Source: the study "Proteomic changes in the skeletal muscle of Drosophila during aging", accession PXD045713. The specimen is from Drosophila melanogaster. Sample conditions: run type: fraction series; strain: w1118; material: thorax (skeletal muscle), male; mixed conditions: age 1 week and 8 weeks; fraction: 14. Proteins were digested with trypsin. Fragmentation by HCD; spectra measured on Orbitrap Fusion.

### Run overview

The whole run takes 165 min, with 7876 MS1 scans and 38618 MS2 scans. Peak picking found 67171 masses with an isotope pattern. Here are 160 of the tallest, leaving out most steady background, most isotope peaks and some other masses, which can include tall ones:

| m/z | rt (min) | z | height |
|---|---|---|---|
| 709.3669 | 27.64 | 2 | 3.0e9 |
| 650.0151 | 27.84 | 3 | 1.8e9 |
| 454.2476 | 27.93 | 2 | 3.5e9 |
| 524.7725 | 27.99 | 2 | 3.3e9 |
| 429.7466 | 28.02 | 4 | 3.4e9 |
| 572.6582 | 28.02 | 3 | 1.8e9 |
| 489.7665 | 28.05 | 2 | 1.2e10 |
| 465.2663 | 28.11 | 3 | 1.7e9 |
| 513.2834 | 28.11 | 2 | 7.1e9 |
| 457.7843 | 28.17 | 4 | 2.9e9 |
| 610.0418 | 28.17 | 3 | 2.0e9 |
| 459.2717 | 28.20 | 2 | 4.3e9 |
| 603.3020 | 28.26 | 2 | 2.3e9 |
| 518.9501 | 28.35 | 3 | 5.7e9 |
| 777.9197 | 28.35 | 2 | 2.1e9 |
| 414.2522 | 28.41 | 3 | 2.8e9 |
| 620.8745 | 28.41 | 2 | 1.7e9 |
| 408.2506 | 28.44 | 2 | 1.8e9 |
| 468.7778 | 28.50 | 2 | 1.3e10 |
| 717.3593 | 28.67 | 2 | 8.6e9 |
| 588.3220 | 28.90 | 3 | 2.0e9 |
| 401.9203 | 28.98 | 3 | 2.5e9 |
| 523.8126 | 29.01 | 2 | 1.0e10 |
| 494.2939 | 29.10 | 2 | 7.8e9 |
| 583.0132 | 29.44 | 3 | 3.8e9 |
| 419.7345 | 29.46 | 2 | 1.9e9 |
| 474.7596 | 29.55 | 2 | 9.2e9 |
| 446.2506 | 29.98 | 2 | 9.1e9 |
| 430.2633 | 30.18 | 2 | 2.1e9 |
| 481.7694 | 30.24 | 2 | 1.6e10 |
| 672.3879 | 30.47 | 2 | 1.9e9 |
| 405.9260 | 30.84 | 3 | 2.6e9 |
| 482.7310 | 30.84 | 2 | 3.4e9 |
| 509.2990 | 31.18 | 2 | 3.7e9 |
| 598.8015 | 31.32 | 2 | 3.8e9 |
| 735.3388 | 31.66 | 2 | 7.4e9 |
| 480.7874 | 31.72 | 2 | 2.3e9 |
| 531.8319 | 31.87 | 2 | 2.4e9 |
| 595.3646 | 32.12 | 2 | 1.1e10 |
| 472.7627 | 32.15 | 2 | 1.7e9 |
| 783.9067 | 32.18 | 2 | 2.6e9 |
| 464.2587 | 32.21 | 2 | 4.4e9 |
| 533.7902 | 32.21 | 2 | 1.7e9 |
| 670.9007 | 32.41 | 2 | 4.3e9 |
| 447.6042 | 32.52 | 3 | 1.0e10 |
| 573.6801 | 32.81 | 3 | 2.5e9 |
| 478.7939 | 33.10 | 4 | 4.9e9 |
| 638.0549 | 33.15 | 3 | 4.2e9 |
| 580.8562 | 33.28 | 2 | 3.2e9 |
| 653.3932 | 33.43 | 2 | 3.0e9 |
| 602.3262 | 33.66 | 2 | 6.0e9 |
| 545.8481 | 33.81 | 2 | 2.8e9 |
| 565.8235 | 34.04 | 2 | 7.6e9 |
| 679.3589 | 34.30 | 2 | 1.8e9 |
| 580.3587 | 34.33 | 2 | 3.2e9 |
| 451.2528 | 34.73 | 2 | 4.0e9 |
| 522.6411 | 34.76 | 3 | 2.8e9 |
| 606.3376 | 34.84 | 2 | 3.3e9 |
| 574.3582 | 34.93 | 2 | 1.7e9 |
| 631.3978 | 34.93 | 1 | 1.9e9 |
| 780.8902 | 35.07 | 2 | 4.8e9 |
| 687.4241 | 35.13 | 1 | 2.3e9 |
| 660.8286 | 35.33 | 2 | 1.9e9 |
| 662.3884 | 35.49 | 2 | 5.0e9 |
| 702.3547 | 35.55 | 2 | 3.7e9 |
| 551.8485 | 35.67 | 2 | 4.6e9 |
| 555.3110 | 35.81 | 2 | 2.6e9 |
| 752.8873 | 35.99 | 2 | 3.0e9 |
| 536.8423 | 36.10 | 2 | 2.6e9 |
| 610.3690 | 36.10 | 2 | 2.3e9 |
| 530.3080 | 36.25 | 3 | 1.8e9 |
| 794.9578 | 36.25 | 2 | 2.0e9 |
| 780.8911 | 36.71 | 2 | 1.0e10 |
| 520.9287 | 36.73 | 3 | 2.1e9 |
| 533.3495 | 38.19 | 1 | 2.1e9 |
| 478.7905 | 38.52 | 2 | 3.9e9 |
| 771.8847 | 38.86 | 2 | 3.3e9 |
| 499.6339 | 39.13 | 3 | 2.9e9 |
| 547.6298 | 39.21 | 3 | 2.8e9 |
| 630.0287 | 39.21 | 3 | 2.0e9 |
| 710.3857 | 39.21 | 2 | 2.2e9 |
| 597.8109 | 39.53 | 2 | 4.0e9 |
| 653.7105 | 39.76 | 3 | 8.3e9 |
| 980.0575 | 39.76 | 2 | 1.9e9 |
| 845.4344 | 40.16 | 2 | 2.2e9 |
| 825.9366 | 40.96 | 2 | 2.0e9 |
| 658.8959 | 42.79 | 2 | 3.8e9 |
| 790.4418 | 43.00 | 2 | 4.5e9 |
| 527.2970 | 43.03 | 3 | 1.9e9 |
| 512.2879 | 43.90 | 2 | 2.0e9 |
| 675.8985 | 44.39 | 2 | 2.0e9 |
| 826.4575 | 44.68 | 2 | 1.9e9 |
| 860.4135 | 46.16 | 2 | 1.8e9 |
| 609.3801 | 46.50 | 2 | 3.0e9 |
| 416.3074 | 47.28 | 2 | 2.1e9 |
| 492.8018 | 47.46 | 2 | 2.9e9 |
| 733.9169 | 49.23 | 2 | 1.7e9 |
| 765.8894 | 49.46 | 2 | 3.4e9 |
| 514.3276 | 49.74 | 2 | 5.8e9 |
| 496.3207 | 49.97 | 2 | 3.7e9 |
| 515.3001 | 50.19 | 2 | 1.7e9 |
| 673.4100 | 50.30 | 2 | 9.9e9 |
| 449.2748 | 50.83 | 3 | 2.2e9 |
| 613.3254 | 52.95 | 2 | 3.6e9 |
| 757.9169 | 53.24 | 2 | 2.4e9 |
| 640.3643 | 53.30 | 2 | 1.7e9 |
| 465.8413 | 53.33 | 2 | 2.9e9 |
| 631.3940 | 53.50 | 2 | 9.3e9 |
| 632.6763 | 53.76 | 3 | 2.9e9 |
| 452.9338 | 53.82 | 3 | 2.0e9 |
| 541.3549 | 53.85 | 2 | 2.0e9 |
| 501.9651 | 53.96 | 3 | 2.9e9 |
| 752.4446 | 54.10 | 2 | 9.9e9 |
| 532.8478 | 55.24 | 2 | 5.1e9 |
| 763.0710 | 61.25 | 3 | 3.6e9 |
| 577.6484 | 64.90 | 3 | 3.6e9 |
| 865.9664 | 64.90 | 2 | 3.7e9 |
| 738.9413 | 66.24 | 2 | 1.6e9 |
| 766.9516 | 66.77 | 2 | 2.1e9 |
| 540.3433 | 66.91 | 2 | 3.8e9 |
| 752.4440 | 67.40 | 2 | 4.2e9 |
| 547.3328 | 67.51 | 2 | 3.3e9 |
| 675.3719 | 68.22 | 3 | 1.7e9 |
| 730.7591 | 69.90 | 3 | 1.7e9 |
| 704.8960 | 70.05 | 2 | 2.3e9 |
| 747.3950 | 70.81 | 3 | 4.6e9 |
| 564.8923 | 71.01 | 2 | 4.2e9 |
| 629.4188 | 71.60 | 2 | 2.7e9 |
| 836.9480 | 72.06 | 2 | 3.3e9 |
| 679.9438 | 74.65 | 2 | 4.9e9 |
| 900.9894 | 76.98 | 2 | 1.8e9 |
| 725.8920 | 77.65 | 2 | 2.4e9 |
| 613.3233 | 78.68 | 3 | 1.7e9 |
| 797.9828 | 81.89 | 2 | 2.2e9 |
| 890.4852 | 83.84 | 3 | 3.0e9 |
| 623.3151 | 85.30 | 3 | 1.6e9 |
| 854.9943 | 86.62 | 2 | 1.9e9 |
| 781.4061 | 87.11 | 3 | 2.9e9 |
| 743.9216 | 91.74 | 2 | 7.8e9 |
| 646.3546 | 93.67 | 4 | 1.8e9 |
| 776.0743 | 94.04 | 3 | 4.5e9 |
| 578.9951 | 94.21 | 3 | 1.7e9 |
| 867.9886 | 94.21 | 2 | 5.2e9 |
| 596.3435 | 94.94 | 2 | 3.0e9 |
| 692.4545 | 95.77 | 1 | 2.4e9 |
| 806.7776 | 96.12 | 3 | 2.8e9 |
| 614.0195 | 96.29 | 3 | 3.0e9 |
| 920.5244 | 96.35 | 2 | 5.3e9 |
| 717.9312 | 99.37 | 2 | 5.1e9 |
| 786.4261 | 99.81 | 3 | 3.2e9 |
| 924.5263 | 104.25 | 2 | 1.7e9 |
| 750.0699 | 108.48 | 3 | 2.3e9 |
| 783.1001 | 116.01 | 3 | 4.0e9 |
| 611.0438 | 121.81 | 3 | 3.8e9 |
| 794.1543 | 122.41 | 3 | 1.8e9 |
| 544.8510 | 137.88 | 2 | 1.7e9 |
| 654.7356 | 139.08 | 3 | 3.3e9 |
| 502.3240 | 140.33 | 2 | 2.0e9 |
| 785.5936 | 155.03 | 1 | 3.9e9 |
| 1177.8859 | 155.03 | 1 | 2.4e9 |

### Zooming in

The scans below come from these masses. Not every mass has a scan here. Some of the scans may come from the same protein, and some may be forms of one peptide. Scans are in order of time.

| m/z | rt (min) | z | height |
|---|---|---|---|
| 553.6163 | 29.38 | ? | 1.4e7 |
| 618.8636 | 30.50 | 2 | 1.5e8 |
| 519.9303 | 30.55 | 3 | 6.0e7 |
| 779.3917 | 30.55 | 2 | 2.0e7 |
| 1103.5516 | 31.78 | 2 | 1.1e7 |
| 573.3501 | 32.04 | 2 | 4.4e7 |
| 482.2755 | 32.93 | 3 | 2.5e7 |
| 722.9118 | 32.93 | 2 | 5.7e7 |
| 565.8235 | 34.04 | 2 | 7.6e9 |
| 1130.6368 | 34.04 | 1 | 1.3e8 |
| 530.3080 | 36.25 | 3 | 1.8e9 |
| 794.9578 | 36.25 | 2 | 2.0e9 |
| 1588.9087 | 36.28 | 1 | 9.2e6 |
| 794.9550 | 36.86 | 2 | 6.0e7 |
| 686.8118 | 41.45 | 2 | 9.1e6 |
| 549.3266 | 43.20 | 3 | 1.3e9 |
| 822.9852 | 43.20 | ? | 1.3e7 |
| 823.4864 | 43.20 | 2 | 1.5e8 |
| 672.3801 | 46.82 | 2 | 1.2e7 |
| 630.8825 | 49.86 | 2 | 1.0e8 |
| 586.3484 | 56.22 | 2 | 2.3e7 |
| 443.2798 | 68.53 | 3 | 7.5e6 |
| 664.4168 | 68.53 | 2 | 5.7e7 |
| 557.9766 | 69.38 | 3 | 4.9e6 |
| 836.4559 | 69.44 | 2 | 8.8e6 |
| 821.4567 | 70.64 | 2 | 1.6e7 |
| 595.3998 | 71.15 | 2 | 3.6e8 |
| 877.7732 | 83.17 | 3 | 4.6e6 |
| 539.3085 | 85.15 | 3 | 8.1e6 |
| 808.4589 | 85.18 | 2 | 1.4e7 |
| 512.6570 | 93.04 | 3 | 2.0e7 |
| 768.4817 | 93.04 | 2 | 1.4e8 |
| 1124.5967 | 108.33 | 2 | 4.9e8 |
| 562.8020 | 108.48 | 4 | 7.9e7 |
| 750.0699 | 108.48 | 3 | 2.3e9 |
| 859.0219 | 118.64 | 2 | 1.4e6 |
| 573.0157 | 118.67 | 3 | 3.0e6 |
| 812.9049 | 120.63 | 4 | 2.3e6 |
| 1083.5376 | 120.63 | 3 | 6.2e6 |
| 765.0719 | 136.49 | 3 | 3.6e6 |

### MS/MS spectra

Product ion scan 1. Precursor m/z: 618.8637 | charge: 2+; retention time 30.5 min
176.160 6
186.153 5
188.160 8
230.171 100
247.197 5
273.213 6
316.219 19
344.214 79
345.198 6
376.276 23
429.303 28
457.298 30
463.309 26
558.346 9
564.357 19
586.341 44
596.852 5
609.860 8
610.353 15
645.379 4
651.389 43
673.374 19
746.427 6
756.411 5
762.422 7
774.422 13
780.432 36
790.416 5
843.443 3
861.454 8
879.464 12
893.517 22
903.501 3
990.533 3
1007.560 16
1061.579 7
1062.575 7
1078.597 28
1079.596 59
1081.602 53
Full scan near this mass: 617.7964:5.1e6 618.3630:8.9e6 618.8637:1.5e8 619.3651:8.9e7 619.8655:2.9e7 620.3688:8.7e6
Call: [TMT6plex]-NIESTSK[TMT6plex]
Confidence: 99%
Protein: Transmembrane protein 11 homolog, mitochondrial (Pmi, Q8IQ56)
Fragment ions:
  230.171 intact tag
  316.219 a1
  344.214 b1
  376.276 y1
  429.303 a2
  457.298 b2
  463.309 y2
  558.346 a3
  564.357 y3
  586.341 b3
  609.860 prec-H2O++
  610.353 prec-NH3++
  645.379 a4
  651.389 y4
  673.374 b4
  746.427 a5
  756.411 b5-H2O
  762.422 y5-H2O
  774.422 b5
  780.432 y5
  843.443 b6-H2O
  861.454 b6
  893.517 y6

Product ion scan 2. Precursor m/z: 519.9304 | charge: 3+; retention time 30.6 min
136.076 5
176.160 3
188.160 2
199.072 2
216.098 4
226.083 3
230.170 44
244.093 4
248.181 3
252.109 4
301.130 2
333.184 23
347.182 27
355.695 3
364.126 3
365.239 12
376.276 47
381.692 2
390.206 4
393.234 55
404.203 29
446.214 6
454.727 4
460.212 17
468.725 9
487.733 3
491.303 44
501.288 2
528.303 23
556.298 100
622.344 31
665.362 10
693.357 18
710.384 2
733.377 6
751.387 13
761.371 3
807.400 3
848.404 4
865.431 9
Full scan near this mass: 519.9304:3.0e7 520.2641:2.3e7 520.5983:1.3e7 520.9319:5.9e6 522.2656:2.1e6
Call: [TMT6plex]-YYHNEMDK[TMT6plex]
Confidence: 99%
Protein: Inosine-5'-monophosphate dehydrogenase (ras, Q07152)
Fragment ions:
  136.076 immonium Y
  216.098 internal-NE-CO
  226.083 internal-NE-H2O
  230.170 intact tag
  244.093 internal-NE
  252.109 internal-HN
  301.130 internal-YH
  347.182 b3++
  365.239 a1
  376.276 y1
  393.234 b1
  404.203 b4++
  460.212 b5-NH3++
  468.725 b5++
  491.303 y2
  528.303 a2
  556.298 b2
  622.344 y3
  665.362 a3
  693.357 b3
  733.377 y4-H2O
  751.387 y4
  807.400 b4
  848.404 y5-NH3
  865.431 y5

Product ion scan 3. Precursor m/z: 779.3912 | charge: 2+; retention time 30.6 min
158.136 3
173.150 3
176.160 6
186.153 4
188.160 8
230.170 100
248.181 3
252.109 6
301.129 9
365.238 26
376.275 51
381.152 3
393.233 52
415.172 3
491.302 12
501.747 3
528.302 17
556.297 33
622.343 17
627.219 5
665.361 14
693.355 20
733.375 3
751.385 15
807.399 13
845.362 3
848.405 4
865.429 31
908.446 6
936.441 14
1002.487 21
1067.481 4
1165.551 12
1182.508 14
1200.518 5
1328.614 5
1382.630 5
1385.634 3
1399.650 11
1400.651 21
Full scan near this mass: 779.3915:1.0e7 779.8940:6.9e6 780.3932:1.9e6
The same neutral mass as scan 2, in a different charge state and at about the same time. The peaks in common include scan 2's b2, b3, b4, y1, y2, y3, y4 and y5.
Call: [TMT6plex]-YYHNEMDK[TMT6plex]
Confidence: 99%
Protein: Inosine-5'-monophosphate dehydrogenase (ras, Q07152)
Fragment ions:
  230.170 intact tag
  252.109 internal-HN
  301.129 internal-YH
  365.238 a1
  376.275 y1
  381.152 internal-HNE
  393.233 b1
  415.172 internal-YHN
  491.302 y2
  501.747 y6++
  528.302 a2
  556.297 b2
  622.343 y3
  665.361 a3
  693.355 b3
  733.375 y4-H2O
  751.385 y4
  807.399 b4
  848.405 y5-NH3
  865.429 y5
  908.446 a5
  936.441 b5
  1002.487 y6
  1067.481 b6
  1165.551 y7
  1182.508 b7

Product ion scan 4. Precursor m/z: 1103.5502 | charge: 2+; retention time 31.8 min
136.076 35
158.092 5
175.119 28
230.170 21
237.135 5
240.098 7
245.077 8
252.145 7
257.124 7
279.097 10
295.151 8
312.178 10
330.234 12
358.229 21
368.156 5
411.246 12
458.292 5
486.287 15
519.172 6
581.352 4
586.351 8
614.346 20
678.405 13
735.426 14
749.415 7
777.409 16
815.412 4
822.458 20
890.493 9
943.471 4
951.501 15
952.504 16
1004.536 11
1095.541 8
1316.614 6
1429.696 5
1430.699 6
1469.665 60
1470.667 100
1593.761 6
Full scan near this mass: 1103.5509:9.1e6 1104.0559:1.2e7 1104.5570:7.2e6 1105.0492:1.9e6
Call: [TMT6plex]-QQQYLNMQQQQQQQR
Confidence: 99%
Protein: Junctophilin (jp, Q966S5)
Fragment ions:
  136.076 immonium Y
  158.092 y1-NH3
  175.119 y1
  230.170 intact tag
  330.234 a1
  358.229 b1
  458.292 a2
  486.287 b2
  586.351 a3
  614.346 b3
  749.415 a4
  777.409 b4
  815.412 y6
  890.493 b5
  943.471 y7
  1004.536 b6
  1316.614 y10
  1429.696 y11
  1430.699 y11 13C

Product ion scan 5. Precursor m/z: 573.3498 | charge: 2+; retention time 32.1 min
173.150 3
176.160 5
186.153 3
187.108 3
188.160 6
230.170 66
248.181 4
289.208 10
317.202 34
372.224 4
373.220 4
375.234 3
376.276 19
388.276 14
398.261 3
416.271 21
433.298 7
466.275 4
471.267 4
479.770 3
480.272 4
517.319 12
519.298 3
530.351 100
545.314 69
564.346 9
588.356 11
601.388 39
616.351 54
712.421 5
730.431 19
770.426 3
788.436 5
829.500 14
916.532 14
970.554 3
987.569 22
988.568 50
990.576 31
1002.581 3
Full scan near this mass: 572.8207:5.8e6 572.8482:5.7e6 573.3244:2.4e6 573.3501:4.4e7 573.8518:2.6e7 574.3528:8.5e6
Call: [TMT6plex]-DLSAPGK[TMT6plex]
Confidence: 35%
Close rivals: none of these [65%]
Protein: Epoxide hydrolase (Jheh2, Q8SZM7), if the peptide is right
Fragment ions:
  230.170 intact tag
  317.202 a1
  376.276 y1
  416.271 y2-NH3
  433.298 y2
  517.319 a3
  530.351 y3
  545.314 b3
  564.346 prec-H2O++
  588.356 a4
  601.388 y4
  616.351 b4
  770.426 b6

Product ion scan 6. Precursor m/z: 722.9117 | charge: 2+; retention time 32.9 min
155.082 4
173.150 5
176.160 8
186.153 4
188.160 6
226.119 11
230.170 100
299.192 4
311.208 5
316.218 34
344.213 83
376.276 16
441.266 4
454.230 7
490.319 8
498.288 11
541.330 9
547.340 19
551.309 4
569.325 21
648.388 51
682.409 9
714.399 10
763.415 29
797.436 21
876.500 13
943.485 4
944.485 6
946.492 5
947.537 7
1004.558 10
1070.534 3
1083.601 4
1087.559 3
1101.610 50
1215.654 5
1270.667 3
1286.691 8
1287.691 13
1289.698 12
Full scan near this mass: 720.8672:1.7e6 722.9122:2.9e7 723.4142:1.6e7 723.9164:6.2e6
Call: [TMT6plex]-NPGAIDTGNK[TMT6plex]
Confidence: 99%
Protein: LD30822p (Dmel\CG6293, Q9VH02)
Fragment ions:
  155.082 internal-PG
  226.119 internal-PGA
  230.170 intact tag
  316.218 a1
  344.213 b1
  376.276 y1
  441.266 b2
  454.230 internal-PGAID
  490.319 y2
  498.288 b3
  541.330 a4
  547.340 y3
  551.309 y9++
  569.325 b4
  648.388 y4
  682.409 b5
  714.399 prec-NH3++
  763.415 y5
  797.436 b6
  876.500 y6
  947.537 y7
  1004.558 y8
  1083.601 y9-H2O
  1101.610 y9

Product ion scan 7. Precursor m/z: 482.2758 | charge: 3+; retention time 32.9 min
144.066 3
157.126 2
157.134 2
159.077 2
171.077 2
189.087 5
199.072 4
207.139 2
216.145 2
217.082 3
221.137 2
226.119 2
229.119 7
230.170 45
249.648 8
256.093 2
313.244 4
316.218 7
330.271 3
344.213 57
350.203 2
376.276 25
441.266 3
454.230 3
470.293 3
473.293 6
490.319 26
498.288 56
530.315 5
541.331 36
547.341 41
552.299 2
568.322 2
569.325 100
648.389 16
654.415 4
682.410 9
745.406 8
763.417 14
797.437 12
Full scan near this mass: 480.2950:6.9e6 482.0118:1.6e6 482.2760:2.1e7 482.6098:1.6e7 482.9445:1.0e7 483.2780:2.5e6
Same neutral mass as scan 6, in a different charge state and at about the same time. Shared peaks include scan 6's b4, b5, b6, y1, y2, y3, y4 and y5.
Call: [TMT6plex]-NPGAIDTGNK[TMT6plex]
Confidence: 99%
Protein: LD30822p (Dmel\CG6293, Q9VH02)
Fragment ions:
  159.077 internal-TG
  189.087 internal-DT-CO
  199.072 internal-DT-H2O
  217.082 internal-DT
  226.119 internal-PGA
  229.119 internal-ID
  230.170 intact tag
  316.218 a1
  344.213 b1
  376.276 y1
  441.266 b2
  454.230 internal-PGAID
  470.293 a3
  473.293 y2-NH3
  490.319 y2
  498.288 b3
  530.315 y3-NH3
  541.331 a4
  547.341 y3
  552.299 b4-NH3
  569.325 b4
  648.389 y4
  654.415 a5
  682.410 b5
  745.406 y5-H2O
  763.417 y5
  797.437 b6

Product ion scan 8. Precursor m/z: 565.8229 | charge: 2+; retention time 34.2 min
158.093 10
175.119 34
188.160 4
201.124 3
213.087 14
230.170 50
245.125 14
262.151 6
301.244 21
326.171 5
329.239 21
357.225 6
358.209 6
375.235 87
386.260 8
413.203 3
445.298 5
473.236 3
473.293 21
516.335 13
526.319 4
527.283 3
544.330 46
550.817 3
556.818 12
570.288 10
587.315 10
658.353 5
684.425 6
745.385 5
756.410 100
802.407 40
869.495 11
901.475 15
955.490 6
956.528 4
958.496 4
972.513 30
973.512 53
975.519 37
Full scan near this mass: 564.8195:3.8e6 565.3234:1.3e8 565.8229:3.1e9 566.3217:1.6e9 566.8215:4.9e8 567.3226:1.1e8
Call: [TMT6plex]-VGSAPDLSR
Confidence: 99%
Protein: CG7409 (Dmel\CG7409, Q9VSA9)
Fragment ions:
  158.093 y1-NH3
  175.119 y1
  201.124 internal-LS
  213.087 internal-PD
  230.170 intact tag
  245.125 y2-NH3
  262.151 y2
  301.244 a1
  326.171 internal-PDL
  329.239 b1
  357.225 y3-H2O
  358.209 y3-NH3
  375.235 y3
  386.260 b2
  413.203 internal-PDLS
  445.298 a3
  473.236 y4-NH3
  473.293 b3
  516.335 a4
  526.319 b4-H2O
  544.330 b4
  556.818 prec-H2O++
  570.288 y5-NH3
  587.315 y5
  658.353 y6
  745.385 y7
  756.410 b6
  802.407 y8
  869.495 b7
  956.528 b8

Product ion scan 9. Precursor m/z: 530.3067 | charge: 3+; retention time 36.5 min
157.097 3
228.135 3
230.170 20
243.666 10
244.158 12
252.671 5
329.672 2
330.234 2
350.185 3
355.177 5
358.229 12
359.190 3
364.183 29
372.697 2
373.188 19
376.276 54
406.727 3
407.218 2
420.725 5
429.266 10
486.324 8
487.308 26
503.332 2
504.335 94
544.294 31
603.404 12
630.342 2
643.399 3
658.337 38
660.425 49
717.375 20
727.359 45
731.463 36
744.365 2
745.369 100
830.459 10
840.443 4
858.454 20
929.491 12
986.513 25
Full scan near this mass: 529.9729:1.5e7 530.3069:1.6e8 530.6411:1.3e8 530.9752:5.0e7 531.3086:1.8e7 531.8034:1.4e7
Call: [TMT6plex]-QADNSLAGVQK[TMT6plex]
Confidence: 99%
Protein: Alpha-actinin, sarcomeric (Actn, P18091)
Fragment ions:
  157.097 internal-GV
  228.135 internal-VQ
  230.170 intact tag
  244.158 y2-NH3++
  252.671 y2++
  330.234 a1
  358.229 b1
  376.276 y1
  429.266 b2
  486.324 y2-H2O
  487.308 y2-NH3
  504.335 y2
  544.294 b3
  603.404 y3
  630.342 a4
  643.399 y4-NH3
  658.337 b4
  660.425 y4
  717.375 a5
  727.359 b5-H2O
  731.463 y5
  745.369 b5
  830.459 a6
  840.443 b6-H2O
  858.454 b6
  929.491 b7
  986.513 b8

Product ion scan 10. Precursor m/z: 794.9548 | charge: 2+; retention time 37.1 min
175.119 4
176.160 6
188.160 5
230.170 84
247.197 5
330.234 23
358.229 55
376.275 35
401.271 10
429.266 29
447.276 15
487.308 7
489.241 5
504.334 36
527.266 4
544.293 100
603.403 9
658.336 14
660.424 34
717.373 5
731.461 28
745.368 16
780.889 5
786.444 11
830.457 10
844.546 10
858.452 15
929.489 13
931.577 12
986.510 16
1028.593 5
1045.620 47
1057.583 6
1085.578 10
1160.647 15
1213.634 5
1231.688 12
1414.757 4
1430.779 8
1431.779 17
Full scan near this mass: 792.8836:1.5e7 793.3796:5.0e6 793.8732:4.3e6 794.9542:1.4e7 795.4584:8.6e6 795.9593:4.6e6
Same neutral mass as scan 9, at another charge. Recurring here: that scan's b6, b7, b8, y1, y2, y3, y4 and y5.
Call: [TMT6plex]-QADNSLAGVQK[TMT6plex]
Confidence: 99%
Protein: Alpha-actinin, sarcomeric (Actn, P18091)
Fragment ions:
  230.170 intact tag
  330.234 a1
  358.229 b1
  376.275 y1
  401.271 a2
  429.266 b2
  487.308 y2-NH3
  504.334 y2
  527.266 b3-NH3
  544.293 b3
  603.403 y3
  658.336 b4
  660.424 y4
  717.373 a5
  731.461 y5
  745.368 b5
  786.444 prec-NH3++
  830.457 a6
  844.546 y6
  858.452 b6
  929.489 b7
  931.577 y7
  986.510 b8
  1028.593 y8-NH3
  1045.620 y8
  1057.583 a9
  1085.578 b9
  1160.647 y9
  1213.634 b10
  1231.688 y10

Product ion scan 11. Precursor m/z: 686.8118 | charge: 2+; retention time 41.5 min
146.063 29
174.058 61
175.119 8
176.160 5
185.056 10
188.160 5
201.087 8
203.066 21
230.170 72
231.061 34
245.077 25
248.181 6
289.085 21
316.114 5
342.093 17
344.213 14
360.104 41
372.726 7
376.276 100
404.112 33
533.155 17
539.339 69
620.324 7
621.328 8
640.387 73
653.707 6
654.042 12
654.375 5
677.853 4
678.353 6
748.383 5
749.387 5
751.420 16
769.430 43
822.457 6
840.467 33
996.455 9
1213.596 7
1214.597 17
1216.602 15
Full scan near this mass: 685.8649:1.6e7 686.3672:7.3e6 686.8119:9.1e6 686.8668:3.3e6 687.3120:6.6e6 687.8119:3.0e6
Call: [Acetyl]-MDDEAETYK[TMT6plex]
Confidence: 99%
Protein: DNA-directed RNA polymerases I, II, and III subunit RPABC1 (Polr2E, Q7JZF5)
Fragment ions:
  146.063 a1
  174.058 b1
  201.087 internal-EA
  203.066 internal-DD-CO
  230.170 intact tag
  231.061 internal-DD
  245.077 internal-DE
  289.085 b2
  316.114 internal-DEA
  342.093 internal-DDE-H2O
  360.104 internal-DDE
  376.276 y1
  404.112 b3
  533.155 b4
  539.339 y2
  640.387 y3
  751.420 y4-H2O
  769.430 y4
  822.457 y5-H2O
  840.467 y5

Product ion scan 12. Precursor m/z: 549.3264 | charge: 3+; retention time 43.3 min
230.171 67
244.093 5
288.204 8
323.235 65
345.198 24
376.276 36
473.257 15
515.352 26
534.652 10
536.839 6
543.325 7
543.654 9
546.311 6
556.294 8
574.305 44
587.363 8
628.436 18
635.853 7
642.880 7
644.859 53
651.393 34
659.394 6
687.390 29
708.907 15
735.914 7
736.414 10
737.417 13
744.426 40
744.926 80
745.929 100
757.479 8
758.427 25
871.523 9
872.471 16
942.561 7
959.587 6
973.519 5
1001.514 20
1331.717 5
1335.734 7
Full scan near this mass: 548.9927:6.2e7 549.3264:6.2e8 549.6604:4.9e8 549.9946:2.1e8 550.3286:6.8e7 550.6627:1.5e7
Call: [TMT6plex]-DQTLANELRK[TMT6plex]
Confidence: 99%
Protein: Alpha-actinin, sarcomeric (Actn, P18091)
Fragment ions:
  230.171 intact tag
  244.093 internal-NE
  323.235 y3++
  345.198 b1
  376.276 y1
  473.257 b2
  515.352 y2-NH3
  536.839 y7++
  543.325 prec-H2O+++
  543.654 prec-NH3+++
  546.311 a3
  556.294 b3-H2O
  574.305 b3
  587.363 y8++
  628.436 y3-NH3
  635.853 b9++
  642.880 y9-NH3++
  651.393 y9++
  659.394 a4
  687.390 b4
  757.479 y4-NH3
  758.427 b5
  871.523 y5-NH3
  872.471 b6
  942.561 y6-NH3
  959.587 y6
  973.519 a7
  1001.514 b7

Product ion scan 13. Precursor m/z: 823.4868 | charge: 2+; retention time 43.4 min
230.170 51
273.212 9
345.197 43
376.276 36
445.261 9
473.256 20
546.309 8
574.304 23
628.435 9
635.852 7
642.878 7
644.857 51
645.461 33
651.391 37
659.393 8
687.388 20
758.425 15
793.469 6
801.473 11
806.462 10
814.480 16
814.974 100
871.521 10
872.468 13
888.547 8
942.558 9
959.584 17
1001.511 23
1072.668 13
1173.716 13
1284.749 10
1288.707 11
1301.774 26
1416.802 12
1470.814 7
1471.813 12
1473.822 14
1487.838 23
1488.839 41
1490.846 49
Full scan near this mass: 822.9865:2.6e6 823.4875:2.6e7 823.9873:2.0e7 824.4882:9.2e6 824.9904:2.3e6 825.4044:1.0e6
Same neutral mass as scan 12, at another charge and at about the same time. Recurring here: that scan's b4, b5, b6, b7, b9++, y1, y6 and y9++.
Call: [TMT6plex]-DQTLANELRK[TMT6plex]
Confidence: 99%
Protein: Alpha-actinin, sarcomeric (Actn, P18091)
Fragment ions:
  230.170 intact tag
  345.197 b1
  376.276 y1
  445.261 a2
  473.256 b2
  546.309 a3
  574.304 b3
  628.435 y3-NH3
  635.852 b9++
  642.878 y9-NH3++
  645.461 y3
  651.391 y9++
  659.393 a4
  687.388 b4
  758.425 b5
  814.480 prec-H2O++
  814.974 prec-NH3++
  871.521 y5-NH3
  872.468 b6
  888.547 y5
  942.558 y6-NH3
  959.584 y6
  1001.511 b7
  1072.668 y7
  1173.716 y8
  1284.749 y9-NH3
  1301.774 y9

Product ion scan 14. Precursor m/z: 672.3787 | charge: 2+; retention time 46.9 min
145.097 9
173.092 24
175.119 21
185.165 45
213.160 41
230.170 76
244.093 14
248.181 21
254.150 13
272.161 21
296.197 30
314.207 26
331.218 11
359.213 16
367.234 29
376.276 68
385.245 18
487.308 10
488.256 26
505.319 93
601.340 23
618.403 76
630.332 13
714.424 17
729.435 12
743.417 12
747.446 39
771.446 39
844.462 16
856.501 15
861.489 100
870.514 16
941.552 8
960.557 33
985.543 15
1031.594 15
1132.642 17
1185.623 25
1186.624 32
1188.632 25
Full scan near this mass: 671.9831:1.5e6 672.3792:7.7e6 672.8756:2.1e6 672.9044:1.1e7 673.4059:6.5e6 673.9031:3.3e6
Call: [TMT6plex]-EELLGVANNR
Confidence: 99%
Protein: Unc-112-related protein (Fit1, Q9VZI3)
Fragment ions:
  175.119 y1
  230.170 intact tag
  331.218 a1
  359.213 b1
  488.256 b2
  601.340 b3
  630.332 y6
  714.424 b4
  743.417 y7
  771.446 b5
  856.501 y8
  870.514 b6
  941.552 b7
  985.543 y9

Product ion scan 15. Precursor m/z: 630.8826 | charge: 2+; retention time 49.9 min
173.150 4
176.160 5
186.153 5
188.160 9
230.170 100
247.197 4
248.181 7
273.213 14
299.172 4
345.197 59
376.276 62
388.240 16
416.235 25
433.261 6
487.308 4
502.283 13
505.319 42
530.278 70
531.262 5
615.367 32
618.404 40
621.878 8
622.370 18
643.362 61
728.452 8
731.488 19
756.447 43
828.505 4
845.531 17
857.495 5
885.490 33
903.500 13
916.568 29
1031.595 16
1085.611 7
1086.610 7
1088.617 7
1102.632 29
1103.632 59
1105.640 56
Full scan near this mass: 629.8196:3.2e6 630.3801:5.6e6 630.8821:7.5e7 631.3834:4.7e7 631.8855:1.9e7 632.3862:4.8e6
Call: [TMT6plex]-DANLLEK[TMT6plex]
Confidence: 99%
Protein: La-related protein Larp4B (Larp4B, Q9I7T7)
Fragment ions:
  230.170 intact tag
  299.172 internal-ANL
  345.197 b1
  376.276 y1
  388.240 a2
  416.235 b2
  487.308 y2-H2O
  502.283 a3
  505.319 y2
  530.278 b3
  615.367 a4
  618.404 y3
  621.878 prec-H2O++
  622.370 prec-NH3++
  643.362 b4
  728.452 a5
  731.488 y4
  756.447 b5
  828.505 y5-NH3
  845.531 y5
  857.495 a6
  885.490 b6
  916.568 y6

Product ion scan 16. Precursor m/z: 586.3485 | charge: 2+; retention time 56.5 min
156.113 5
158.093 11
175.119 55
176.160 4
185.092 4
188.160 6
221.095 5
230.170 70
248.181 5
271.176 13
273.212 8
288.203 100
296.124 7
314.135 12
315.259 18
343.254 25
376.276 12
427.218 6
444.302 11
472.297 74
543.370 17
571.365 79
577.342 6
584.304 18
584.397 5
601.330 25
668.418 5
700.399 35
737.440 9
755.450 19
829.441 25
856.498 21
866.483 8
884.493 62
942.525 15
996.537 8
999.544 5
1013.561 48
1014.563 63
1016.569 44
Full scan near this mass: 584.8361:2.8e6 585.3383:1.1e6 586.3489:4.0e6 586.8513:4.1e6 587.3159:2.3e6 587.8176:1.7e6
Call: [TMT6plex]-LEVPSEIR
Confidence: 99%
Protein: Unc-112-related protein (Fit1, Q9VZI3)
Fragment ions:
  158.093 y1-NH3
  175.119 y1
  185.092 internal-PS
  230.170 intact tag
  271.176 y2-NH3
  288.203 y2
  296.124 internal-PSE-H2O
  314.135 internal-PSE
  315.259 a1
  343.254 b1
  427.218 internal-PSEI
  444.302 a2
  472.297 b2
  543.370 a3
  571.365 b3
  577.342 prec-H2O++
  584.304 y5-NH3
  601.330 y5
  668.418 b4
  700.399 y6
  737.440 b5-H2O
  755.450 b5
  829.441 y7
  856.498 a6
  866.483 b6-H2O
  884.493 b6

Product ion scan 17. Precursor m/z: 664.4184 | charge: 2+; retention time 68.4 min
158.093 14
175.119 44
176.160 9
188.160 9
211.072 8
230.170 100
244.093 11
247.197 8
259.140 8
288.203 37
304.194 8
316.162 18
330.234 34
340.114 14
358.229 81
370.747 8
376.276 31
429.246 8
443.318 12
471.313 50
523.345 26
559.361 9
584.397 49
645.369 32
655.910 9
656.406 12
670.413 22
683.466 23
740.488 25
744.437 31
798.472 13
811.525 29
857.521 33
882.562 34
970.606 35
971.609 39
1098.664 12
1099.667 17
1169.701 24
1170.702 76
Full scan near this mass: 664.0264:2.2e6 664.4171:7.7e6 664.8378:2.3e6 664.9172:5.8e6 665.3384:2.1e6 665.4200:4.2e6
Call: [TMT6plex]-QLLVGAAIGTR
Confidence: 99%
Protein: Inosine-5'-monophosphate dehydrogenase (ras, Q07152)
Fragment ions:
  158.093 y1-NH3
  175.119 y1
  230.170 intact tag
  259.140 y2-NH3
  316.162 y3-NH3
  330.234 a1
  358.229 b1
  429.246 y4-NH3
  443.318 a2
  471.313 b2
  584.397 b3
  645.369 y7
  655.910 prec-NH3++
  656.406 prec-NH3++ 13C
  683.466 b4
  740.488 b5
  744.437 y8
  811.525 b6
  857.521 y9
  882.562 b7
  970.606 y10
  971.609 y10 13C

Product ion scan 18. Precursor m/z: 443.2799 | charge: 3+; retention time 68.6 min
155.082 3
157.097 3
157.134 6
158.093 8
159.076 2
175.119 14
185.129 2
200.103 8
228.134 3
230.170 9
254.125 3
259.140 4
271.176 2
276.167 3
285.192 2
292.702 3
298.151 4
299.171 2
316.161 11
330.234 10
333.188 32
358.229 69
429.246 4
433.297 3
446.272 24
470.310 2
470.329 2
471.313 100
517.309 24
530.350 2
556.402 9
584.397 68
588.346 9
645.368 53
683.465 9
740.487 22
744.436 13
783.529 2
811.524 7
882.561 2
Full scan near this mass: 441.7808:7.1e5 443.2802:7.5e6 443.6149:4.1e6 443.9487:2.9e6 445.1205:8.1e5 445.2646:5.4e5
The same neutral mass as scan 17, in a different charge state and at about the same time. Recurring here: that scan's b3, b4, b5, b6, b7, y1, y7 and y8.
Call: [TMT6plex]-QLLVGAAIGTR
Confidence: 99%
Protein: Inosine-5'-monophosphate dehydrogenase (ras, Q07152)
Fragment ions:
  157.097 internal-VG
  157.134 internal-AI-CO
  158.093 y1-NH3
  159.076 internal-GT
  175.119 y1
  185.129 internal-AI
  200.103 internal-GAA
  228.134 internal-VGA
  230.170 intact tag
  259.140 y2-NH3
  276.167 y2
  299.171 internal-VGAA
  316.161 y3-NH3
  330.234 a1
  333.188 y3
  358.229 b1
  429.246 y4-NH3
  446.272 y4
  471.313 b2
  517.309 y5
  556.402 a3
  584.397 b3
  588.346 y6
  645.368 y7
  683.465 b4
  740.487 b5
  744.436 y8
  783.529 a6
  811.524 b6
  882.561 b7

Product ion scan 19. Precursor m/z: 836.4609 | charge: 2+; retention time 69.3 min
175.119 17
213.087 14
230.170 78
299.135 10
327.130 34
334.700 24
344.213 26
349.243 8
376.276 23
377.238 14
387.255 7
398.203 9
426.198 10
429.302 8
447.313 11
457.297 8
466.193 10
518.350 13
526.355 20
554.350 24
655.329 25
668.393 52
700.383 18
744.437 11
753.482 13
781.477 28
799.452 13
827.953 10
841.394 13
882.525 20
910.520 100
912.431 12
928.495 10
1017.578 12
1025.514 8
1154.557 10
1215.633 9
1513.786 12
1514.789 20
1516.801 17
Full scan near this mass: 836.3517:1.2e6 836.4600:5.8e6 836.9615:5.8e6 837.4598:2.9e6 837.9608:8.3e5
Call: [TMT6plex]-FYDGEALEAAK[TMT6plex]
Confidence: 90%
Fragment ions:
  230.170 intact tag
  349.243 a1
  376.276 y1
  377.238 b1
  429.302 y2-H2O
  447.313 y2
  518.350 y3
  655.329 b3
  841.394 b5
  912.431 b6
  1017.578 y8
  1025.514 b7
  1154.557 b8
Likely co-fragmented peptide: [TMT6plex]-NINEVENQILTR (2+, m/z 836.46): y1 175.119, b2 457.297, b4 700.383, y6 744.437, b5 799.452, b6 928.495, y10 1215.633

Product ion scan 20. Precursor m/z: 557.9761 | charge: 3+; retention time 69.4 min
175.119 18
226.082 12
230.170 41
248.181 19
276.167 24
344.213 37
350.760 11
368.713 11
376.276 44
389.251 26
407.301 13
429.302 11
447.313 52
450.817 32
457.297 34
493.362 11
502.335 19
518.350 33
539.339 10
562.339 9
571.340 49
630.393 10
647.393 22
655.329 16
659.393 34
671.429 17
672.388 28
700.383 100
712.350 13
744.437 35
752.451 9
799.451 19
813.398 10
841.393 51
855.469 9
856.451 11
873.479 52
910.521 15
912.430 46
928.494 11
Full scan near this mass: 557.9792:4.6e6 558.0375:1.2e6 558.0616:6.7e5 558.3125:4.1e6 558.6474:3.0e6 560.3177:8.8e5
Call: [TMT6plex]-NINEVENQILTR
Confidence: 90%
Protein: Alpha-actinin, sarcomeric (Actn, P18091)
Fragment ions:
  175.119 y1
  230.170 intact tag
  276.167 y2
  344.213 b1
  389.251 y3
  429.302 a2
  457.297 b2
  502.335 y4
  571.340 b3
  630.393 y5
  672.388 a4
  700.383 b4
  744.437 y6
  799.451 b5
  855.469 y7-H2O
  856.451 y7-NH3
  873.479 y7
  928.494 b6

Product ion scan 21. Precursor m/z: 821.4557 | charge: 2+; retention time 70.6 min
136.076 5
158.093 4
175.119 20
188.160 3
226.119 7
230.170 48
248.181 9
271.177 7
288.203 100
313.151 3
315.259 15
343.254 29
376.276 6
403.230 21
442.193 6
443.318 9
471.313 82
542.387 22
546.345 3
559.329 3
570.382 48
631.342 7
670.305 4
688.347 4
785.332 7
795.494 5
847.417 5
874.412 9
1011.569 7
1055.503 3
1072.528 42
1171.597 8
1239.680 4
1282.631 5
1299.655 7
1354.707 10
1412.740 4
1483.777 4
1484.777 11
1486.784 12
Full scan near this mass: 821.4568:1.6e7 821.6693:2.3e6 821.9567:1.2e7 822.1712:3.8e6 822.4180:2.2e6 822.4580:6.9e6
Call: [TMT6plex]-LQVPQSEIDDLR
Confidence: 99%
Protein: Epoxide hydrolase (Jheh3, A0A023SGM0)
Fragment ions:
  158.093 y1-NH3
  175.119 y1
  226.119 internal-PQ
  230.170 intact tag
  271.177 y2-NH3
  288.203 y2
  313.151 internal-PQS
  315.259 a1
  343.254 b1
  403.230 y3
  442.193 internal-PQSE
  443.318 a2
  471.313 b2
  542.387 a3
  570.382 b3
  631.342 y5
  670.305 internal-PQSEID
  795.494 b5
  847.417 y7
  1011.569 b7
  1055.503 y9-NH3
  1072.528 y9
  1171.597 y10
  1239.680 b9
  1282.631 y11-NH3
  1299.655 y11
  1354.707 b10

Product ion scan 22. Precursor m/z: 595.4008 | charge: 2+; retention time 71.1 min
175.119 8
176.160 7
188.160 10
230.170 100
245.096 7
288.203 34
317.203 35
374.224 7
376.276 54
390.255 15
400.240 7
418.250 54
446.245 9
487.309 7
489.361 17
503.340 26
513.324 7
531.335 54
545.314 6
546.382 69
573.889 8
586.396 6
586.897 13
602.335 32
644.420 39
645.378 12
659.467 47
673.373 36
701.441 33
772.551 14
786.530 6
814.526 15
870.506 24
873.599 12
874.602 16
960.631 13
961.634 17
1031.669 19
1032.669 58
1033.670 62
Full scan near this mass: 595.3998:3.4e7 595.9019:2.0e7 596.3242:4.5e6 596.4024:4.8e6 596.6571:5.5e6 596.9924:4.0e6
Call: [TMT6plex]-STLIGLK[TMT6plex]
Confidence: 75%
Close rivals: [TMT6plex]-STILGLK[TMT6plex] [20%]
Protein: LD33331p (Rnb, Q9VAH2)
Fragment ions (top candidate):
  230.170 intact tag
  317.203 b1
  376.276 y1
  390.255 a2
  400.240 b2-H2O
  418.250 b2
  489.361 y2
  503.340 a3
  513.324 b3-H2O
  531.335 b3
  546.382 y3
  586.396 prec-H2O++
  644.420 b4
  659.467 y4
  701.441 b5
  772.551 y5
  786.530 a6
  814.526 b6
  873.599 y6
Likely co-fragmented peptide: [TMT6plex]-SEVGAPM[Oxidation]PGTVIDIR (3+, m/z 596.32): y1 175.119, y2 288.203, b2 446.245, b3 545.314, b4 602.335, b5 673.373, y8 870.506

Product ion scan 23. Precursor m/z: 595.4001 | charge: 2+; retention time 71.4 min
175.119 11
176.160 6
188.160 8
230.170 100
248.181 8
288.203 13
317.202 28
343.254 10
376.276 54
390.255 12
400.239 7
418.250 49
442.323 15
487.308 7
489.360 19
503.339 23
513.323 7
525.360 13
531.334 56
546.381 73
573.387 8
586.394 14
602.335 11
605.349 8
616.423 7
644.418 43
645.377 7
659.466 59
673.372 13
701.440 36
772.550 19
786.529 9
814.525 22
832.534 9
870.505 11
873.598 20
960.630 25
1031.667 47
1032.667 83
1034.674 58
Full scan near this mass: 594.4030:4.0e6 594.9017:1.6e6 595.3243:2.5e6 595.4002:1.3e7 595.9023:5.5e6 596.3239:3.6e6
Call: [TMT6plex]-STLIGLK[TMT6plex]
Confidence: 75%
Close rivals: [TMT6plex]-STILGLK[TMT6plex] [20%]
Protein: LD33331p (Rnb, Q9VAH2)
Fragment ions (top candidate):
  230.170 intact tag
  317.202 b1
  376.276 y1
  390.255 a2
  400.239 b2-H2O
  418.250 b2
  489.360 y2
  503.339 a3
  513.323 b3-H2O
  531.334 b3
  546.381 y3
  586.394 prec-H2O++
  616.423 a4
  644.418 b4
  659.466 y4
  701.440 b5
  772.550 y5
  786.529 a6
  814.525 b6
  873.598 y6

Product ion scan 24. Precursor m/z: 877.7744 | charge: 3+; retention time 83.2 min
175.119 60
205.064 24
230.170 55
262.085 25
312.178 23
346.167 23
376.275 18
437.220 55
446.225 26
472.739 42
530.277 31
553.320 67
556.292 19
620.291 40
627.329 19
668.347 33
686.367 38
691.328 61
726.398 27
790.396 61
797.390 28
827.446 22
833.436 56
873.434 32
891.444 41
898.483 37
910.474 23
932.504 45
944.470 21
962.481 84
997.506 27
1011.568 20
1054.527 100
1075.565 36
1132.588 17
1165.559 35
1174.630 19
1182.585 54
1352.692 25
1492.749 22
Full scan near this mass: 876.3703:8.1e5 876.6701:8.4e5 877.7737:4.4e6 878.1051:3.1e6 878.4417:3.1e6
Call: [TMT6plex]-QM[Oxidation]DAVTAIGM[Oxidation]GLQGSLEDQLHR
Confidence: 99%
Protein: Alpha-actinin, sarcomeric (Actn, P18091)
Fragment ions:
  175.119 y1
  205.064 internal-GM[Oxidation]
  230.170 intact tag
  262.085 internal-GM[Oxidation]G
  312.178 y2
  553.320 y4
  556.292 b3-CH4SO
  620.291 b3
  627.329 b4-CH4SO
  668.347 y5
  691.328 b4
  726.398 b5-CH4SO
  790.396 b5
  797.390 y6
  827.446 b6-CH4SO
  873.434 b6-H2O
  891.444 b6
  898.483 b7-CH4SO
  910.474 y7
  944.470 b7-H2O
  962.481 b7
  997.506 y8
  1011.568 b8-CH4SO
  1054.527 y9
  1075.565 b8
  1132.588 b9
  1165.559 y10-NH3
  1182.585 y10
  1352.692 y12
  1492.749 y14-CH4SO

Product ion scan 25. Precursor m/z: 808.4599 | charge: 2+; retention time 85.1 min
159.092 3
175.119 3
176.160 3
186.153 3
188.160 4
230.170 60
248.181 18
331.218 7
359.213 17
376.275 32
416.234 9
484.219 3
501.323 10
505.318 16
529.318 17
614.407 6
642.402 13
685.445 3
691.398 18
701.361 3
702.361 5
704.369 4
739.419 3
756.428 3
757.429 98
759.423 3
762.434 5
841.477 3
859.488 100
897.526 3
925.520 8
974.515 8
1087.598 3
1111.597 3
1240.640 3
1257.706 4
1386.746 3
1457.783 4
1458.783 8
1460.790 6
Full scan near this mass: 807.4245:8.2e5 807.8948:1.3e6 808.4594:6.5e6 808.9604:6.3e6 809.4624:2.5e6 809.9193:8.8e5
Call: [TMT6plex]-EGLLDPAWEK[TMT6plex]
Confidence: 99%
Protein: Alpha-actinin, sarcomeric (Actn, P18091)
Fragment ions:
  159.092 immonium W
  230.170 intact tag
  331.218 a1
  359.213 b1
  376.275 y1
  416.234 b2
  484.219 internal-PAWE
  501.323 a3
  505.318 y2
  529.318 b3
  614.407 a4
  642.402 b4
  691.398 y3
  739.419 b5-H2O
  757.429 b5
  762.434 y4
  841.477 y5-H2O
  859.488 y5
  897.526 a7
  925.520 b7
  974.515 y6
  1087.598 y7
  1111.597 b8
  1240.640 b9
  1257.706 y9

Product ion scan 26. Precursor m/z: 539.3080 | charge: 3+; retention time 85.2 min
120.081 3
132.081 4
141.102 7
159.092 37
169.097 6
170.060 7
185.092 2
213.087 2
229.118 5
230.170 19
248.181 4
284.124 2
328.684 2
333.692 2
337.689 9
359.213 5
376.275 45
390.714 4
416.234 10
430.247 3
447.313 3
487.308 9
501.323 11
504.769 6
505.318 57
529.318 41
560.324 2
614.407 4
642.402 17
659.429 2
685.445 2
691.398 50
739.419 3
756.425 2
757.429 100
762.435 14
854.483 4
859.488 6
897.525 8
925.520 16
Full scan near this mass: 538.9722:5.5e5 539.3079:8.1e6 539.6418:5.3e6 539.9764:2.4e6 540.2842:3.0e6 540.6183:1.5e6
The same neutral mass as scan 25, at another charge and at about the same time. The peaks in common include scan 25's b4, b5, b7, y1, y2, y3, y4 and y5.
Call: [TMT6plex]-EGLLDPAWEK[TMT6plex]
Confidence: 99%
Protein: Alpha-actinin, sarcomeric (Actn, P18091)
Fragment ions:
  141.102 internal-PA-CO
  159.092 immonium W
  169.097 internal-PA
  185.092 internal-DP-CO
  213.087 internal-DP
  229.118 internal-LD
  230.170 intact tag
  284.124 internal-DPA
  337.689 y3-NH3++
  359.213 b1
  376.275 y1
  416.234 b2
  430.247 y5++
  487.308 y2-H2O
  501.323 a3
  505.318 y2
  529.318 b3
  614.407 a4
  642.402 b4
  691.398 y3
  739.419 b5-H2O
  757.429 b5
  762.435 y4
  854.483 b6
  859.488 y5
  897.525 a7
  925.520 b7

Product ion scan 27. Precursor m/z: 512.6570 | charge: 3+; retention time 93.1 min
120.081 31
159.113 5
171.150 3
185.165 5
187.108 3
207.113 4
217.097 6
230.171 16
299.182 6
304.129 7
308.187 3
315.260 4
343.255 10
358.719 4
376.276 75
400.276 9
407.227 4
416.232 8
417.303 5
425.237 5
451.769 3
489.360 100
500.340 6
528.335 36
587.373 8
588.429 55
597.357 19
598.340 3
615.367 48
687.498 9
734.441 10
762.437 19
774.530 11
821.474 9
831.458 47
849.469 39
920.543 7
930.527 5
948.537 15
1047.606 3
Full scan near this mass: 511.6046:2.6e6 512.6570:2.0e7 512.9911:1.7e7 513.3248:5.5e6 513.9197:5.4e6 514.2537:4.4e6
Call: [TMT6plex]-IGQSFSVVLK[TMT6plex]
Confidence: 99%
Protein: protein-glutamine gamma-glutamyltransferase (Tg, Q9VLU2)
Fragment ions:
  120.081 immonium F
  159.113 internal-SV-CO
  187.108 internal-SV
  230.171 intact tag
  315.260 a1
  343.255 b1
  376.276 y1
  400.276 b2
  489.360 y2
  500.340 a3
  528.335 b3
  587.373 a4
  588.429 y3
  597.357 y9++
  598.340 b4-NH3
  615.367 b4
  687.498 y4
  734.441 a5
  762.437 b5
  774.530 y5
  821.474 a6
  831.458 b6-H2O
  849.469 b6
  920.543 a7
  930.527 b7-H2O
  948.537 b7
  1047.606 b8

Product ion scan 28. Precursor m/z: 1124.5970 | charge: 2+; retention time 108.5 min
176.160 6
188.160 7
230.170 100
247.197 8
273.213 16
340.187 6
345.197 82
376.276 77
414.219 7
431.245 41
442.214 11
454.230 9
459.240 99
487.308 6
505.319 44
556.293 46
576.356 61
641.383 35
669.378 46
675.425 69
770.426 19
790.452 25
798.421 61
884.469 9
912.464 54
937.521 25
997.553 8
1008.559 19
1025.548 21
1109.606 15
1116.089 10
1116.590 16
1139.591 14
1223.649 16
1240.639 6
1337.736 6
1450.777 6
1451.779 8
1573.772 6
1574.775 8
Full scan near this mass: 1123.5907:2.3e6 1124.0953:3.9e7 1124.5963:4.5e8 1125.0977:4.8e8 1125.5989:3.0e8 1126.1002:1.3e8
Call: [TMT6plex]-DNPLENLNTAFDVAEK[TMT6plex]
Confidence: 99%
Protein: Alpha-actinin, sarcomeric (Actn, P18091)
Fragment ions:
  230.170 intact tag
  340.187 internal-PLE
  345.197 b1
  376.276 y1
  431.245 a2
  442.214 b2-NH3
  454.230 internal-NPLE
  459.240 b2
  487.308 y2-H2O
  505.319 y2
  556.293 b3
  576.356 y3
  641.383 a4
  669.378 b4
  675.425 y4
  770.426 a5
  790.452 y5
  798.421 b5
  884.469 a6
  912.464 b6
  937.521 y6
  997.553 a7
  1008.559 y7
  1025.548 b7
  1109.606 y8
  1116.089 prec-NH3++
  1116.590 prec-NH3++ 13C
  1139.591 b8
  1223.649 y9
  1240.639 b9
  1450.777 y11
  1451.779 y11 13C
  1573.772 b12
  1574.775 b12 13C

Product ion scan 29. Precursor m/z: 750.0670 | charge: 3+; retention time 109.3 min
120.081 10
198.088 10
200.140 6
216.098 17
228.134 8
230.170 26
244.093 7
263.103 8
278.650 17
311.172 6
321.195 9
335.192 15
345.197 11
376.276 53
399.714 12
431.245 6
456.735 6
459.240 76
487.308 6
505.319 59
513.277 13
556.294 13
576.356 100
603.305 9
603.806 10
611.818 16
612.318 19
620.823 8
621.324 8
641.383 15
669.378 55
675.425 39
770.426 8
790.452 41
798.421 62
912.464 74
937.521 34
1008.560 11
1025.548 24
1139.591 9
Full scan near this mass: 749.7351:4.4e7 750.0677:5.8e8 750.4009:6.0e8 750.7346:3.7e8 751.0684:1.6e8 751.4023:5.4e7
Same neutral mass as scan 28, at another charge. The peaks in common include that scan's b8, y1, y2, y3, y4, y5, y6 and y7.
Call: [TMT6plex]-DNPLENLNTAFDVAEK[TMT6plex]
Confidence: 99%
Protein: Alpha-actinin, sarcomeric (Actn, P18091)
Fragment ions:
  120.081 immonium F
  198.088 internal-NT-H2O
  200.140 internal-NL-CO
  216.098 internal-NT
  228.134 internal-NL
  230.170 intact tag
  244.093 internal-EN
  263.103 internal-FD
  345.197 b1
  376.276 y1
  431.245 a2
  459.240 b2
  487.308 y2-H2O
  505.319 y2
  556.294 b3
  576.356 y3
  641.383 a4
  669.378 b4
  675.425 y4
  770.426 a5
  790.452 y5
  798.421 b5
  912.464 b6
  937.521 y6
  1008.560 y7
  1025.548 b7
  1139.591 b8

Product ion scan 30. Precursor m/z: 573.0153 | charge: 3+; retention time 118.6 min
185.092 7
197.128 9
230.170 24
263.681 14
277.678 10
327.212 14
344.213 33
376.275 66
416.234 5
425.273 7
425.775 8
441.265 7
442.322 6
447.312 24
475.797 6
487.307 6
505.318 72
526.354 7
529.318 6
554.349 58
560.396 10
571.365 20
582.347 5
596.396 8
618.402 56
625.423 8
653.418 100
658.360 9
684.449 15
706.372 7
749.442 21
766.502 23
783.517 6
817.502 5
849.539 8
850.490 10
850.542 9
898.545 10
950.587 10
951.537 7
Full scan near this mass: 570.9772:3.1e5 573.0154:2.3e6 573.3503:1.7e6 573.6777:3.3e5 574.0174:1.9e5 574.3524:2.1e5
Call: [TMT6plex]-NPLVITTMLEK[TMT6plex]
Confidence: 99%
Protein: Probable dimethyladenosine transferase (CG11837, Q9VAQ5)
Fragment ions:
  230.170 intact tag
  344.213 b1
  376.275 y1
  441.265 b2
  487.307 y2-H2O
  505.318 y2
  526.354 a3
  554.349 b3
  582.347 y8++
  618.402 y3
  625.423 a4
  653.418 b4
  749.442 y4
  766.502 b5
  849.539 b6-H2O
  850.490 y5
  850.542 b6-H2O 13C
  950.587 b7-H2O
  951.537 y6

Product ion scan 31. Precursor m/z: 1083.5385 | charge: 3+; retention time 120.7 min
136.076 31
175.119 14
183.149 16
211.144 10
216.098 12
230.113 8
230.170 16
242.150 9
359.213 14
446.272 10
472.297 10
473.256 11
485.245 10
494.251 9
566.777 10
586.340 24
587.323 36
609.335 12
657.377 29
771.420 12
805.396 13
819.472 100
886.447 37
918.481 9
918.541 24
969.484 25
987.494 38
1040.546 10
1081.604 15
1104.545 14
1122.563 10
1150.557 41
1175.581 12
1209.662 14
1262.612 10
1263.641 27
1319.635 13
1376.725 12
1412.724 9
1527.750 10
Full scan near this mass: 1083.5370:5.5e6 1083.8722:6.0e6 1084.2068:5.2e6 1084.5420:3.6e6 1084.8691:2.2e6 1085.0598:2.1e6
Call: [TMT6plex]-ENLANDTYLLSQMDSDQYVPIYTVAR
Confidence: 99%
Protein: La-related protein Larp4B (Larp4B, Q9I7T7)
Fragment ions:
  136.076 immonium Y
  175.119 y1
  183.149 internal-PI-CO
  211.144 internal-PI
  216.098 internal-SQ
  230.170 intact tag
  359.213 b1
  446.272 y4
  473.256 b2
  586.340 b3
  609.335 y5
  657.377 b4
  771.420 b5
  819.472 y7
  886.447 b6
  918.541 y8
  969.484 b7-H2O
  987.494 b7
  1081.604 y9
  1122.563 y19-H2O++
  1150.557 b8
  1209.662 y10
  1263.641 b9
  1376.725 b10

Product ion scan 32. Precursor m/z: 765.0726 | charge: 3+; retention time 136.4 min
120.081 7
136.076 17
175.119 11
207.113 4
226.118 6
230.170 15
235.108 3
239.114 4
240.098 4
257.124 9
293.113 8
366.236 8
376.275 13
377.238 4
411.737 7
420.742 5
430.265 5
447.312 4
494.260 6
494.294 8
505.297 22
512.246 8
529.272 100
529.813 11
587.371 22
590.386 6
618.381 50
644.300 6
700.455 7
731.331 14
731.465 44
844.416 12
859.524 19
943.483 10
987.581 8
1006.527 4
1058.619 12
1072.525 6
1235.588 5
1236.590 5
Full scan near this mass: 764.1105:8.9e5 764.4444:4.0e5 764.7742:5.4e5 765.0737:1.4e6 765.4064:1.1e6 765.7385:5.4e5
Call: [TMT6plex]-FQLIQQAYEVLSDPQER
Confidence: 99%
Protein: DnaJ homolog subfamily C member 21 (BcDNA:GH03108, Q9W0X8)
Fragment ions:
  120.081 immonium F
  136.076 immonium Y
  175.119 y1
  207.113 internal-AY-CO
  226.118 internal-PQ
  230.170 intact tag
  235.108 internal-AY
  257.124 internal-QQ
  293.113 internal-YE
  377.238 b1
  505.297 b2
  512.246 y4-NH3
  529.272 y4
  590.386 a3
  618.381 b3
  644.300 y5
  731.331 y6
  731.465 b4
  844.416 y7
  859.524 b5
  943.483 y8
  987.581 b6
  1058.619 b7
  1072.525 y9
  1235.588 y10
  1236.590 y10 13C

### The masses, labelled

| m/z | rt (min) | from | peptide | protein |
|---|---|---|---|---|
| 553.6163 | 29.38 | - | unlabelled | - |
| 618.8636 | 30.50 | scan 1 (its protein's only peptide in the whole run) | [TMT6plex]-NIESTSK[TMT6plex] | Pmi (rests on one peptide) |
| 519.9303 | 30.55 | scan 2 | [TMT6plex]-YYHNEMDK[TMT6plex] | ras |
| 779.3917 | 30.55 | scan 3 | [TMT6plex]-YYHNEMDK[TMT6plex] | ras |
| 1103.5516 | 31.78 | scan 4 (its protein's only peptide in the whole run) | [TMT6plex]-QQQYLNMQQQQQQQR | Junctophilin (Q966S5) (rests on one peptide) |
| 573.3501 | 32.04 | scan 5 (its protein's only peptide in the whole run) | [TMT6plex]-DLSAPGK[TMT6plex] (only a guess) | Jheh2, if the peptide is right (rests on one peptide) |
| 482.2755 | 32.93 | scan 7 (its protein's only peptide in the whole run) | [TMT6plex]-NPGAIDTGNK[TMT6plex] | LD30822p (Q9VH02) (rests on one peptide) |
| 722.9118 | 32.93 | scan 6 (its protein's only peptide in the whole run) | [TMT6plex]-NPGAIDTGNK[TMT6plex] | LD30822p (Q9VH02) (rests on one peptide) |
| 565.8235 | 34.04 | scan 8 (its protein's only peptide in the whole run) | [TMT6plex]-VGSAPDLSR | CG7409 (Q9VSA9) (rests on one peptide) |
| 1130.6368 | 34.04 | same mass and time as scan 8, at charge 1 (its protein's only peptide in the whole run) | [TMT6plex]-VGSAPDLSR | CG7409 (Q9VSA9) (rests on one peptide) |
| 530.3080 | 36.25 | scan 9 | [TMT6plex]-QADNSLAGVQK[TMT6plex] | Actn |
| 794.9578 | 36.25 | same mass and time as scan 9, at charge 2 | [TMT6plex]-QADNSLAGVQK[TMT6plex] | Actn |
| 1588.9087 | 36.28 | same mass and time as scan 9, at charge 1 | [TMT6plex]-QADNSLAGVQK[TMT6plex] | Actn |
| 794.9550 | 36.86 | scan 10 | [TMT6plex]-QADNSLAGVQK[TMT6plex] | Actn |
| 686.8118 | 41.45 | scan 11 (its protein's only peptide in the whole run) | [Acetyl]-MDDEAETYK[TMT6plex] | Polr2E (rests on one peptide) |
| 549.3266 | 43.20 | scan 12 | [TMT6plex]-DQTLANELRK[TMT6plex] | Actn |
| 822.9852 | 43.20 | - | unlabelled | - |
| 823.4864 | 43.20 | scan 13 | [TMT6plex]-DQTLANELRK[TMT6plex] | Actn |
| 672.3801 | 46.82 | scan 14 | [TMT6plex]-EELLGVANNR | Fit1 |
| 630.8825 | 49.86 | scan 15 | [TMT6plex]-DANLLEK[TMT6plex] | Larp4B |
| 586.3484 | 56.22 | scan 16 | [TMT6plex]-LEVPSEIR | Fit1 |
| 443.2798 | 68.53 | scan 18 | [TMT6plex]-QLLVGAAIGTR | ras |
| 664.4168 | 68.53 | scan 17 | [TMT6plex]-QLLVGAAIGTR | ras |
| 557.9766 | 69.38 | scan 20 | [TMT6plex]-NINEVENQILTR | Actn |
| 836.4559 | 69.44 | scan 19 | [TMT6plex]-FYDGEALEAAK[TMT6plex] | - |
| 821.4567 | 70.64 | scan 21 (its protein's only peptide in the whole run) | [TMT6plex]-LQVPQSEIDDLR | Jheh3 (rests on one peptide) |
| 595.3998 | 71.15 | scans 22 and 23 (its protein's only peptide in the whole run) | [TMT6plex]-STLIGLK[TMT6plex] (I or L uncertain) | Rnb (rests on one peptide) |
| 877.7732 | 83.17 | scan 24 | [TMT6plex]-QM[Oxidation]DAVTAIGM[Oxidation]GLQGSLEDQLHR | Actn |
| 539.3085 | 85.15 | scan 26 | [TMT6plex]-EGLLDPAWEK[TMT6plex] | Actn |
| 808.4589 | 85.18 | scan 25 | [TMT6plex]-EGLLDPAWEK[TMT6plex] | Actn |
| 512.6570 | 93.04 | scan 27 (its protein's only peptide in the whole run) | [TMT6plex]-IGQSFSVVLK[TMT6plex] | protein-glutamine gamma-glutamyltransferase (Q9VLU2) (rests on one peptide) |
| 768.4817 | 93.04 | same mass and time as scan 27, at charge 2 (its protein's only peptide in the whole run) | [TMT6plex]-IGQSFSVVLK[TMT6plex] | protein-glutamine gamma-glutamyltransferase (Q9VLU2) (rests on one peptide) |
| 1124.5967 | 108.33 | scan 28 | [TMT6plex]-DNPLENLNTAFDVAEK[TMT6plex] | Actn |
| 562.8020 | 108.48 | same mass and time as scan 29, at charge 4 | [TMT6plex]-DNPLENLNTAFDVAEK[TMT6plex] | Actn |
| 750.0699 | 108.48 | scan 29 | [TMT6plex]-DNPLENLNTAFDVAEK[TMT6plex] | Actn |
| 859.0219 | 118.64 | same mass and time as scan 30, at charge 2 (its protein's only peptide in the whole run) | [TMT6plex]-NPLVITTMLEK[TMT6plex] | CG11837 (rests on one peptide) |
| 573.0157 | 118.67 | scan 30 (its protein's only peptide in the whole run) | [TMT6plex]-NPLVITTMLEK[TMT6plex] | CG11837 (rests on one peptide) |
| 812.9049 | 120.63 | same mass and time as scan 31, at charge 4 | [TMT6plex]-ENLANDTYLLSQMDSDQYVPIYTVAR | Larp4B |
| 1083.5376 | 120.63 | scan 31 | [TMT6plex]-ENLANDTYLLSQMDSDQYVPIYTVAR | Larp4B |
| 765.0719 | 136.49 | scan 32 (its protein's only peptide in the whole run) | [TMT6plex]-FQLIQQAYEVLSDPQER | DnaJ homolog subfamily C member 21 (Q9W0X8) (rests on one peptide) |

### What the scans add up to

- Scans 2, 3, 17 and 18: 2 peptides of Inosine-5'-monophosphate dehydrogenase (ras, Q07152). These scans cover residues 262-272 and 452-459 of its 537 residues.
- Scans 9, 10, 12, 13, 20, 24, 25, 26, 28 and 29: 6 peptides of Alpha-actinin, sarcomeric (Actn, P18091). These scans cover residues 25-34, 202-217, 333-343, 647-656, 681-702 and 759-770 of its 924 residues.
- Scans 14 and 16: 2 peptides of Unc-112-related protein (Fit1, Q9VZI3). These scans cover residues 472-479 and 612-621 of its 708 residues.
- Scans 15 and 31: 2 peptides of La-related protein Larp4B (Larp4B, Q9I7T7). These scans cover residues 283-308 and 1351-1357 of its 1531 residues.